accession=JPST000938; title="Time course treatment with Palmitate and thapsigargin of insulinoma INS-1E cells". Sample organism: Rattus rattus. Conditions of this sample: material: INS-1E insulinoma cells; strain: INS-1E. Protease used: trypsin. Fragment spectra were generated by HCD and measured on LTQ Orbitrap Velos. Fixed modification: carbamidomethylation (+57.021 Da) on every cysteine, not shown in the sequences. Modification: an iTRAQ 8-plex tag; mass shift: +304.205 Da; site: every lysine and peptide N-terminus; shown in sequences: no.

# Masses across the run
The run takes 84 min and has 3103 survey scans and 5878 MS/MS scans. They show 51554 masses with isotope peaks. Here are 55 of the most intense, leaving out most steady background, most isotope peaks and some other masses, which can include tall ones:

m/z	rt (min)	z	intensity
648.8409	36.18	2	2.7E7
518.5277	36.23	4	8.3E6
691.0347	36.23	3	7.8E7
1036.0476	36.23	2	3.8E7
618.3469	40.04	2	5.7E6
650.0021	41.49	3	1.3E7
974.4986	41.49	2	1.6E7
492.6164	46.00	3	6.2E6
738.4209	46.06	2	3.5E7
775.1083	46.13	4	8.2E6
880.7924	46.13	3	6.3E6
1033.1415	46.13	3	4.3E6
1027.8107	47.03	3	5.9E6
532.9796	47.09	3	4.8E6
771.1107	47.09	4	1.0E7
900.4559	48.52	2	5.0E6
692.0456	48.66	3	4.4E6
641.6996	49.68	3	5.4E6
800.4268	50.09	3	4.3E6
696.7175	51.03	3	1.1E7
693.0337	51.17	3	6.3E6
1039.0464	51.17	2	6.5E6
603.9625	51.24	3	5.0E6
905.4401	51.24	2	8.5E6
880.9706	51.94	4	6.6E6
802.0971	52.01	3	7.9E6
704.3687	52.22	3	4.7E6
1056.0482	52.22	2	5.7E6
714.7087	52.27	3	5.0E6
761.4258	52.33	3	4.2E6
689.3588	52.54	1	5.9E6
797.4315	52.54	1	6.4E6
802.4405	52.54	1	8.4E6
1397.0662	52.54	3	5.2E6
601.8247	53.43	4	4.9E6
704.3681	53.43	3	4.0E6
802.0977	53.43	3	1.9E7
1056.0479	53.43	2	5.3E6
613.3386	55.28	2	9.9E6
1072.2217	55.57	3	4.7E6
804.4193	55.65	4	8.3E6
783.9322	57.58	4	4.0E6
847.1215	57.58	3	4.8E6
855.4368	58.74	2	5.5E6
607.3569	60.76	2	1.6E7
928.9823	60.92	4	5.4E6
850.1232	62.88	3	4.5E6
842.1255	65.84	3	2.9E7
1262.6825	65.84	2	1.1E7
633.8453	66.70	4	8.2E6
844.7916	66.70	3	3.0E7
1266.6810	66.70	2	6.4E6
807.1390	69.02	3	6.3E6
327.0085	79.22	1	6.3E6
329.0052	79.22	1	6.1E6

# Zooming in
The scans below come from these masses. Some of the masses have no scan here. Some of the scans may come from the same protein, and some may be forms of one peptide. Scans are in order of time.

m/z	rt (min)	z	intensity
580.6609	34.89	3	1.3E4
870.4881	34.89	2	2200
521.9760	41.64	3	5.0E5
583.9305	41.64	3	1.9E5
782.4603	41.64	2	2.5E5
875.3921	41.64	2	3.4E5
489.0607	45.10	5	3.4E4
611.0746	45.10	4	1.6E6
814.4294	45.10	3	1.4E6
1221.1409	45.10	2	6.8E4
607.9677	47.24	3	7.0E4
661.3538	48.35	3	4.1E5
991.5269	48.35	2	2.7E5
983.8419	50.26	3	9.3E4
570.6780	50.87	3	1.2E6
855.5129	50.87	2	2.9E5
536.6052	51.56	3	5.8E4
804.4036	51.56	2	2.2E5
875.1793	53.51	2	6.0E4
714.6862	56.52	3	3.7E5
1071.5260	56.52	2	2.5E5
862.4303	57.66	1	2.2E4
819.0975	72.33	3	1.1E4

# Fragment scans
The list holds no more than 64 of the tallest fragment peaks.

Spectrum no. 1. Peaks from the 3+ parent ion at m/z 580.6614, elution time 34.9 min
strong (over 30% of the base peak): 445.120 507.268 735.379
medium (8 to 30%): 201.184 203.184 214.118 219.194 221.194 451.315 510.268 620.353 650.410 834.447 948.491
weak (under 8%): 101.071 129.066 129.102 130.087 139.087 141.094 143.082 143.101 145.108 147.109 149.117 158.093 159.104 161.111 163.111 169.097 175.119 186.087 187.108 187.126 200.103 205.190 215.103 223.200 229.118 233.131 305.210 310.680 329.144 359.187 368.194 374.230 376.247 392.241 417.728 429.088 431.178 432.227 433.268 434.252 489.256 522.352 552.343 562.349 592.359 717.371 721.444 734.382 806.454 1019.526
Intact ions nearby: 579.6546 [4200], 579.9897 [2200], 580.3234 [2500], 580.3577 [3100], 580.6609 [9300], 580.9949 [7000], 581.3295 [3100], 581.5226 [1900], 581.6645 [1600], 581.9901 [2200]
Interpretation: SDIDVNAAAGAK [secure, 99%]
From: CLIP-associating protein 2 (Clasp2, Q99JD4, Rattus norvegicus)
Peaks accounted for: 101.071 AG-CO internal | 129.066 AG internal | 143.082 AA internal | 158.093 NA-CO internal | 186.087 NA internal | 187.108 DV-CO internal | 200.103 AAG internal | 214.118 VN internal | 215.103 DV internal | 229.118 DI internal | 305.210 tag ion | 329.144 DVN internal | 392.241 b1 | 451.315 y1 | 489.256 b2-H2O | 507.268 b2 | 522.352 y2 | 562.349 y3-NH3 | 592.359 a3 | 620.353 b3 | 650.410 y4 | 717.371 b4-H2O | 721.444 y5 | 735.379 b4 | 806.454 a5 | 834.447 b5 | 948.491 b6 | 1019.526 b7

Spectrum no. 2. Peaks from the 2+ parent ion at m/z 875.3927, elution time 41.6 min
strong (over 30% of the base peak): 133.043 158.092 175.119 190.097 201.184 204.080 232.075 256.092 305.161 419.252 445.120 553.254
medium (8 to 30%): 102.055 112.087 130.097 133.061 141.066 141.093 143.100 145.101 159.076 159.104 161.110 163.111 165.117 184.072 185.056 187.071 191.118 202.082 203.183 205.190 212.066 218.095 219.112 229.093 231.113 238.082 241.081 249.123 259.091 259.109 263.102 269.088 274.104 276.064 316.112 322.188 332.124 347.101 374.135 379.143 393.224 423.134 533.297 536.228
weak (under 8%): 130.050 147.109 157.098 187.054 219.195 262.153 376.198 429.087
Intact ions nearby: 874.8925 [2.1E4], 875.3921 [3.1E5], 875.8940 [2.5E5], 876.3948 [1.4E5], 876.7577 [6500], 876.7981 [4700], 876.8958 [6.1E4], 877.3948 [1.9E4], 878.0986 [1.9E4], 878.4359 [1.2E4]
Interpretation: NNSGEEFDCAFR [secure, 99%]
From: tRNA (cytosine(34)-C(5))-methyltransferase (Nsun2, D4A3S8, Rattus norvegicus)
Peaks accounted for: 102.055 imm E | 112.087 imm R-NH3 | 133.043 imm C(cam) | 158.092 y1-NH3 | 175.119 y1 | 256.092 SGE-H2O internal | 274.104 SGE internal | 305.161 y2-NH3 | 316.112 GEE internal | 322.188 y2 | 347.101 DCA internal | 376.198 y3-NH3 | 379.143 CAF internal | 393.224 y3 | 419.252 b1 | 423.134 FDC internal | 533.297 b2 | 536.228 y4-NH3 | 553.254 y4

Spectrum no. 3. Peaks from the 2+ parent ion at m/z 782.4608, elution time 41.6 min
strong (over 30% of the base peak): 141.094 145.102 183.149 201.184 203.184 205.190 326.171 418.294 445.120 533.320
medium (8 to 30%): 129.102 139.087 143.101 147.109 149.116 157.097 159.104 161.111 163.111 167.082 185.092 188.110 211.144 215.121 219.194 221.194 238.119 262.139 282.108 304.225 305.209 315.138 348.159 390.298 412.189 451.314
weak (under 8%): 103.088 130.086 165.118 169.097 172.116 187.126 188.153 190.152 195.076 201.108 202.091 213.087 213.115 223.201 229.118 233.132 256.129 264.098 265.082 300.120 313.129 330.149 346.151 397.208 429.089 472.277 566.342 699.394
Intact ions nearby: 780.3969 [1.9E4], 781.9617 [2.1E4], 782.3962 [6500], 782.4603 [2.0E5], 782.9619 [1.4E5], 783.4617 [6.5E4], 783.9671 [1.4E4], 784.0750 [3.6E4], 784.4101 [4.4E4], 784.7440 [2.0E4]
Interpretation: IDPSAPLDK [probable, 90%]
From: Alcohol dehydrogenase class-3 (Adh5, P12711, Rattus norvegicus)
Peaks accounted for: 305.209 tag ion | 390.298 a1 | 418.294 b1 | 451.314 y1 | 533.320 b2 | 566.342 y2 | 699.394 b4-H2O

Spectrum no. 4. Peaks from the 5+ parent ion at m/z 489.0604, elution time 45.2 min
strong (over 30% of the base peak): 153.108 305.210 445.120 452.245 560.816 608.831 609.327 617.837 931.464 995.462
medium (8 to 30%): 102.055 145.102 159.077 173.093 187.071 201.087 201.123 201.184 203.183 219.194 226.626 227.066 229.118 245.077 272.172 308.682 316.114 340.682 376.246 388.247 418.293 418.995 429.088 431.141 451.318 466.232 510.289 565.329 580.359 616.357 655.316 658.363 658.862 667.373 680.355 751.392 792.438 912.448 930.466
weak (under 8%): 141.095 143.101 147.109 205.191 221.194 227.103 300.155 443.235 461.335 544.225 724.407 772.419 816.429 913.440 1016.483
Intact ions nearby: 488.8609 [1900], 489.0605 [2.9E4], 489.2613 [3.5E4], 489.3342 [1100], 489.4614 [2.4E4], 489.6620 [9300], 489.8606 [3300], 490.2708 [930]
Interpretation: M[Oxidation]LDAEDIVNTARPDEK [secure, 99%]
From: Alpha-actinin-4 (Actn4, Q9QXQ0, Rattus norvegicus)
Peaks accounted for: 102.055 imm E | 159.077 DA-CO internal | 173.093 TA internal | 187.071 DA internal | 201.087 AE internal | 201.123 LD-CO internal | 227.066 ED-H2O internal | 229.118 LD internal | 245.077 ED internal | 300.155 LDA internal | 305.210 tag ion | 316.114 DAE internal | 431.141 DAED internal | 443.235 NTAR internal | 451.318 y1 | 452.245 b1 | 510.289 y6++ | 560.816 y7++ | 565.329 b2 | 580.359 y2 | 608.831 y8-H2O++ | 609.327 y8-NH3++ | 616.357 b3-CH4SO | 617.837 y8++ | 658.363 y9-H2O++ | 658.862 y9-NH3++ | 667.373 y9++ | 680.355 b3 | 751.392 b4 | 772.419 y11-H2O++ | 792.438 y4 | 816.429 b5-CH4SO | 930.466 y14-NH3++ | 931.464 b14++ | 995.462 b6

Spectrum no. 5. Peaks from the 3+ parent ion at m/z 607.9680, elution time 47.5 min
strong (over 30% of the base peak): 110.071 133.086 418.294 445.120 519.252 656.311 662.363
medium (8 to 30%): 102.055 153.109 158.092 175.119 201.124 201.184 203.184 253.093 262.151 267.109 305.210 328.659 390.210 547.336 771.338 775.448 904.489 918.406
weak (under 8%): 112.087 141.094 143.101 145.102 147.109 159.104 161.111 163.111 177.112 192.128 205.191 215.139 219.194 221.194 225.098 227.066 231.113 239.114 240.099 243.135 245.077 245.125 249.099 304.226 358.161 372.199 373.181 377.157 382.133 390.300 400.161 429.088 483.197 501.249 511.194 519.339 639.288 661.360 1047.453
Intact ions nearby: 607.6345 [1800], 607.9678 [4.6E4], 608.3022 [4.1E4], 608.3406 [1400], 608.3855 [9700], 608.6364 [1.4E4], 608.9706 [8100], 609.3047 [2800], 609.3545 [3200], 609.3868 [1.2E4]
Interpretation: LEDLEFDHEQSR [secure, 99%]
From: BICD cargo adaptor 1 (Bicd1, A0A8I5ZKI9, Rattus norvegicus)
Peaks accounted for: 102.055 imm E | 110.071 imm H | 112.087 imm R-NH3 | 158.092 y1-NH3 | 175.119 y1 | 215.139 LE-CO internal | 225.098 DH-CO internal | 227.066 ED-H2O internal | 239.114 HE-CO internal | 243.135 LE internal | 245.077 ED internal | 245.125 y2-NH3 | 249.099 HE-H2O internal | 253.093 DH internal | 262.151 y2 | 267.109 HE internal | 305.210 tag ion | 328.659 y5++ | 358.161 EDL internal | 372.199 y3-H2O | 373.181 y3-NH3 | 382.133 DHE internal | 390.210 y3 | 390.300 a1 | 400.161 FDH internal | 418.294 b1 | 519.252 y4 | 519.339 a2 | 547.336 b2 | 639.288 y5-NH3 | 656.311 y5 | 662.363 b3 | 771.338 y6 | 775.448 b4 | 904.489 b5 | 918.406 y7 | 1047.453 y8

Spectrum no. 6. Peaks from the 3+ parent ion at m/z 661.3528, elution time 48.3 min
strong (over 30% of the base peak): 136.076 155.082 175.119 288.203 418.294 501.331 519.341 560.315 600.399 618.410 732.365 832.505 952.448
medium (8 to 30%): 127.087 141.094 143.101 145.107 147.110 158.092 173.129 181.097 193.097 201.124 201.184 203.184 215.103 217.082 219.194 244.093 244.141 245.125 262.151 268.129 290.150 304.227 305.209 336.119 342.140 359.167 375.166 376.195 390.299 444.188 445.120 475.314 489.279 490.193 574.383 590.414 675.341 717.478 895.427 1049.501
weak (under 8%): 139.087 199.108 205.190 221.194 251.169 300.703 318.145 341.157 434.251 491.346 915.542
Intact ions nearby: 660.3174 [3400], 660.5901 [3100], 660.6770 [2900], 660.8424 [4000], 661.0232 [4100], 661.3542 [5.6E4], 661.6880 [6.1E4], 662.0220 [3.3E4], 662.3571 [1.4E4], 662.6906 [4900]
Interpretation: LTVVDTPGYGDAINSR [secure, 99%]
From: Septin-2 (Septin2, Q91Y81, Rattus norvegicus)
Peaks accounted for: 127.087 PG-CO internal | 136.076 imm Y | 155.082 PG internal | 158.092 y1-NH3 | 173.129 TV-CO internal | 175.119 y1 | 181.097 TP-H2O internal | 199.108 TP internal | 201.124 TV internal | 215.103 VD internal | 217.082 DT internal | 244.093 GDA internal | 244.141 y2-H2O | 245.125 y2-NH3 | 262.151 y2 | 305.209 tag ion | 318.145 PGY internal | 336.119 YGD internal | 359.167 y3-NH3 | 375.166 PGYG internal | 376.195 y3 | 390.299 a1 | 418.294 b1 | 489.279 y4 | 490.193 PGYGD internal | 491.346 a2 | 501.331 b2-H2O | 519.341 b2 | 560.315 y5 | 590.414 a3 | 600.399 b3-H2O | 618.410 b3 | 675.341 y6 | 717.478 b4 | 732.365 y7 | 832.505 b5 | 895.427 y8 | 915.542 b6-H2O | 952.448 y9 | 1049.501 y10

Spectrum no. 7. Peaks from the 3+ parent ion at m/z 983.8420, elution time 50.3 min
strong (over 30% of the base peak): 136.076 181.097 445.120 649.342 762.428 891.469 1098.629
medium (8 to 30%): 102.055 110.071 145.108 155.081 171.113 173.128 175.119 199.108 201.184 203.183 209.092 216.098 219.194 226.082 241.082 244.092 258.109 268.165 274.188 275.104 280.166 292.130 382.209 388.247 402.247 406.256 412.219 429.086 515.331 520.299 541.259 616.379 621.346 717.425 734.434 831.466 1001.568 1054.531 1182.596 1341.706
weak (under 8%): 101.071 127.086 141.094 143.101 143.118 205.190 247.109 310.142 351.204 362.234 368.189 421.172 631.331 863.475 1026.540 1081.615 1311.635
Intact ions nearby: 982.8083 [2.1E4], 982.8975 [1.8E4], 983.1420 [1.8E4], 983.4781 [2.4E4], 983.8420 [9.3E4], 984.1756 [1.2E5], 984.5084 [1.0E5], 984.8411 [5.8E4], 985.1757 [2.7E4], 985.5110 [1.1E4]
Interpretation: TNEIEYQEPTVNEPGLNTTLQVR [secure, 99%]
From: Calcium uptake protein 2, mitochondrial (Micu2, F1LMJ8, Rattus norvegicus)
Peaks accounted for: 101.071 imm Q | 102.055 imm E | 127.086 PG-CO internal | 136.076 imm Y | 143.118 GL-CO internal | 155.081 PG internal | 171.113 GL internal | 175.119 y1 | 181.097 PT-H2O internal | 199.108 PT internal | 216.098 NT internal | 226.082 NE-H2O internal | 244.092 NE internal | 258.109 QE internal | 268.165 PGL internal | 274.188 y2 | 292.130 YQ internal | 382.209 PGLN internal | 402.247 y3 | 406.256 b1 | 412.219 PTVN internal | 421.172 EYQ internal | 515.331 y4 | 520.299 b2 | 541.259 PTVNE internal | 616.379 y5 | 621.346 a3 | 631.331 b3-H2O | 649.342 b3 | 717.425 y6 | 734.434 a4 | 762.428 b4 | 831.466 y7 | 863.475 a5 | 891.469 b5 | 1001.568 y9 | 1026.540 a6 | 1054.531 b6 | 1081.615 y10-NH3 | 1098.629 y10 | 1182.596 b7 | 1311.635 b8 | 1341.706 y12

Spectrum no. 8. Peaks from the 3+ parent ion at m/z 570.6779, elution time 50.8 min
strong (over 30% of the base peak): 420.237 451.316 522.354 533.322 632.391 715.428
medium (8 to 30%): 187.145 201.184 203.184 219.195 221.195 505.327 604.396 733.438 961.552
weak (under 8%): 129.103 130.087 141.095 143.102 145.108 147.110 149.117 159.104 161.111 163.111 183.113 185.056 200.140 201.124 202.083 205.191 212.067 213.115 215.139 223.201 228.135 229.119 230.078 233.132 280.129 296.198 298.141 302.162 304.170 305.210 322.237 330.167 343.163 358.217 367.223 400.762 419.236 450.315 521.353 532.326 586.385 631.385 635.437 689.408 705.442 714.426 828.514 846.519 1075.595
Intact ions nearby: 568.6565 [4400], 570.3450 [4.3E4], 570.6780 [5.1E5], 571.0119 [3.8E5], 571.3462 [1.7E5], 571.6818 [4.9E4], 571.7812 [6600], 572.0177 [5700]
Interpretation: DLVTLDNLAK [secure, 99%]
From: Marker of proliferation Ki-67 (Mki67, D4A0Y6, Rattus norvegicus)
Peaks accounted for: 183.113 VT-H2O internal | 187.145 TL-CO internal | 200.140 NL-CO internal | 201.124 VT internal | 202.083 DN-CO internal | 215.139 TL internal | 228.135 NL internal | 229.119 LD internal | 230.078 DN internal | 305.210 tag ion | 330.167 TLD internal | 343.163 LDN internal | 420.237 b1 | 451.316 y1 | 505.327 a2 | 522.354 y2 | 533.322 b2 | 604.396 a3 | 632.391 b3 | 635.437 y3 | 705.442 a4 | 715.428 b4-H2O | 733.438 b4 | 828.514 b5-H2O | 846.519 b5 | 961.552 b6 | 1075.595 b7

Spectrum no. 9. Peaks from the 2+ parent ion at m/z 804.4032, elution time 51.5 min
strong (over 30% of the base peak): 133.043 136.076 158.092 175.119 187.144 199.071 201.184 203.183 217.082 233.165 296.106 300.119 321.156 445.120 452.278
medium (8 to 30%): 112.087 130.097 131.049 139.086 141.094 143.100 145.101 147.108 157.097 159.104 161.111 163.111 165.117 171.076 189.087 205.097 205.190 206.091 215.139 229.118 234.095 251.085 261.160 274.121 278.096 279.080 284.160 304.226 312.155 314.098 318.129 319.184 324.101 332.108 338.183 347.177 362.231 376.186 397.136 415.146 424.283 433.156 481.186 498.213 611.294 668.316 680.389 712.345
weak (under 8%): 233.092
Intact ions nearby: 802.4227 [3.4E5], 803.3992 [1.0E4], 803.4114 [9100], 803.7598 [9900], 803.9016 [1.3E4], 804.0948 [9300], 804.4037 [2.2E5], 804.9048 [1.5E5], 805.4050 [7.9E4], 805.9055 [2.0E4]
Interpretation: FLDTDTICYR [secure, 99%]
From: ATP synthase mitochondrial F1 complex assembly factor 2 (Atpaf2, A0ABK0LH14, Rattus norvegicus)
Peaks accounted for: 112.087 imm R-NH3 | 133.043 imm C(cam) | 136.076 imm Y | 158.092 y1-NH3 | 175.119 y1 | 300.119 TDT-H2O internal | 314.098 DTD-H2O internal | 318.129 TDT internal | 321.156 y2-NH3 | 332.108 DTD internal | 338.183 y2 | 424.283 a1 | 433.156 DTDT internal | 452.278 b1 | 481.186 y3-NH3 | 498.213 y3 | 611.294 y4 | 680.389 b3 | 712.345 y5

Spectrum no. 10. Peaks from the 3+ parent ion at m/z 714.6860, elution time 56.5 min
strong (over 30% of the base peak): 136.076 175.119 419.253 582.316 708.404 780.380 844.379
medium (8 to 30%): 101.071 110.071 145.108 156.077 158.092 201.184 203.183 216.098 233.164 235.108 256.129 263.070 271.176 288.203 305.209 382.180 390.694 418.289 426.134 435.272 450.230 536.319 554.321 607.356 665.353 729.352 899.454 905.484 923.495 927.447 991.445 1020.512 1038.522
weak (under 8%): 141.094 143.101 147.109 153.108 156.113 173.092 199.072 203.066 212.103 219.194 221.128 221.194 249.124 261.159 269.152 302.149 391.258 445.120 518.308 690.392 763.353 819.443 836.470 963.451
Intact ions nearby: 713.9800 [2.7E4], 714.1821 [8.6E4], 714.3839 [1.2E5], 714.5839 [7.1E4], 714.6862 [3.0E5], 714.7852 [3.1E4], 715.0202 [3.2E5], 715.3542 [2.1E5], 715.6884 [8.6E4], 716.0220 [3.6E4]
Interpretation: NYM[Oxidation]DFLDSQTATFIR [secure, 99%]
From: Elongator complex protein 1 (Elp1, Q8VHU4, Rattus norvegicus)
Peaks accounted for: 101.071 imm Q | 136.076 imm Y | 158.092 y1-NH3 | 173.092 TA internal | 175.119 y1 | 203.066 DS internal | 216.098 SQ internal | 221.128 TF-CO internal | 233.164 FL-CO internal | 249.124 TF internal | 261.159 FL internal | 263.070 M[Oxidation]D internal | 271.176 y2-NH3 | 288.203 y2 | 305.209 tag ion | 391.258 a1 | 419.253 b1 | 426.134 YM[Oxidation]D internal | 435.272 y3 | 518.308 y4-H2O | 536.319 y4 | 554.321 a2 | 582.316 b2 | 607.356 y5 | 665.353 b3-CH4SO | 690.392 y6-H2O | 708.404 y6 | 729.352 b3 | 780.380 b4-CH4SO | 819.443 y7-NH3 | 836.470 y7 | 844.379 b4 | 905.484 y8-H2O | 923.495 y8 | 927.447 b5-CH4SO | 963.451 a5 | 991.445 b5 | 1020.512 y9-H2O | 1038.522 y9

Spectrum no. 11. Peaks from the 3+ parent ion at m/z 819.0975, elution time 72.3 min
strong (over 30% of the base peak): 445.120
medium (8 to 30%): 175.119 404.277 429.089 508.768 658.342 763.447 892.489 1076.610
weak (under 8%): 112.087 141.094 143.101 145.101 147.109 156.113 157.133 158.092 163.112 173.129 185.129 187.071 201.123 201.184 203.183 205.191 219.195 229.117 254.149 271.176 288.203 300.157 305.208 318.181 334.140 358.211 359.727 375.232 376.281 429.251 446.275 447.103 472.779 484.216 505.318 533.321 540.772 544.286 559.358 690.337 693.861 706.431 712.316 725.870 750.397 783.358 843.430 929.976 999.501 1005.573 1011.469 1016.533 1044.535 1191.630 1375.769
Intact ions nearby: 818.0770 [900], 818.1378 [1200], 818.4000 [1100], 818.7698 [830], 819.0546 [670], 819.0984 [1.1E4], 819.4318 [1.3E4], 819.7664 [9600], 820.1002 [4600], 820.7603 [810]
Interpretation: VEM[Oxidation]REDALDALEGFLASLR [secure, 99%]
From: Nesprin-2 (Syne2, A0A8I5ZNW6, Rattus norvegicus)
Peaks accounted for: 112.087 imm R-NH3 | 158.092 y1-NH3 | 175.119 y1 | 271.176 y2-NH3 | 288.203 y2 | 300.157 DAL internal | 305.208 tag ion | 318.181 GFL internal | 334.140 EGF internal | 358.211 y3-NH3 | 375.232 y3 | 376.281 a1 | 404.277 b1 | 429.251 y4-NH3 | 446.275 y4 | 505.318 a2 | 533.321 b2 | 540.772 b6++ | 559.358 y5 | 690.337 b9++ | 706.431 y6 | 725.870 b10++ | 763.447 y7 | 892.489 y8 | 1005.573 y9 | 1016.533 b6-CH4SO | 1076.610 y10 | 1191.630 y11 | 1375.769 y13

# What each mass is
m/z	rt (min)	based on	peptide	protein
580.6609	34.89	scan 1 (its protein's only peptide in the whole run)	SDIDVNAAAGAK	Clasp2 (rests on one peptide)
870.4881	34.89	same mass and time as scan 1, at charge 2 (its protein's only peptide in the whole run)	SDIDVNAAAGAK	Clasp2 (rests on one peptide)
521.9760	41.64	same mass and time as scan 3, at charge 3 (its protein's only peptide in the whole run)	IDPSAPLDK	Adh5 (rests on one peptide)
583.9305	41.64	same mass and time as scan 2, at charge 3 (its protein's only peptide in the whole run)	NNSGEEFDCAFR	Nsun2 (rests on one peptide)
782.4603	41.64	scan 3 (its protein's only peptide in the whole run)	IDPSAPLDK	Adh5 (rests on one peptide)
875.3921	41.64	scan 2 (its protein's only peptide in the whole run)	NNSGEEFDCAFR	Nsun2 (rests on one peptide)
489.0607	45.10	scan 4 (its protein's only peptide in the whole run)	M[Oxidation]LDAEDIVNTARPDEK	Actn4 (rests on one peptide)
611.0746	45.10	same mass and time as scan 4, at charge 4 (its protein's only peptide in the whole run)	M[Oxidation]LDAEDIVNTARPDEK	Actn4 (rests on one peptide)
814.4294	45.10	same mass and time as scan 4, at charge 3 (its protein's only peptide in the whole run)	M[Oxidation]LDAEDIVNTARPDEK	Actn4 (rests on one peptide)
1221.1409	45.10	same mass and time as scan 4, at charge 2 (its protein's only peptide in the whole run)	M[Oxidation]LDAEDIVNTARPDEK	Actn4 (rests on one peptide)
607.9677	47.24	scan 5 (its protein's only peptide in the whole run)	LEDLEFDHEQSR	Bicd1 (rests on one peptide)
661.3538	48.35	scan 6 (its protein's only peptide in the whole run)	LTVVDTPGYGDAINSR	Septin2 (rests on one peptide)
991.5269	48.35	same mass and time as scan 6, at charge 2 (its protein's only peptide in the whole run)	LTVVDTPGYGDAINSR	Septin2 (rests on one peptide)
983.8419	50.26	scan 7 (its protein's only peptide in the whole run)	TNEIEYQEPTVNEPGLNTTLQVR	Micu2 (rests on one peptide)
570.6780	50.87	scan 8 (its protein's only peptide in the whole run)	DLVTLDNLAK	Mki67 (rests on one peptide)
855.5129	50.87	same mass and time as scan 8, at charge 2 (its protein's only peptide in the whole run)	DLVTLDNLAK	Mki67 (rests on one peptide)
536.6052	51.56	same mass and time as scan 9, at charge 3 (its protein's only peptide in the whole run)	FLDTDTICYR	Atpaf2 (rests on one peptide)
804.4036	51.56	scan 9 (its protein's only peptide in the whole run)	FLDTDTICYR	Atpaf2 (rests on one peptide)
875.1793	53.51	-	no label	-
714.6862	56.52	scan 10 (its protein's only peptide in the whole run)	NYM[Oxidation]DFLDSQTATFIR	Elp1 (rests on one peptide)
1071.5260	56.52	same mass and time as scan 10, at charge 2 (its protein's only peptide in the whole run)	NYM[Oxidation]DFLDSQTATFIR	Elp1 (rests on one peptide)
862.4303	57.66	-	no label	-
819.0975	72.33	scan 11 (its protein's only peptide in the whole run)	VEM[Oxidation]REDALDALEGFLASLR	Syne2 (rests on one peptide)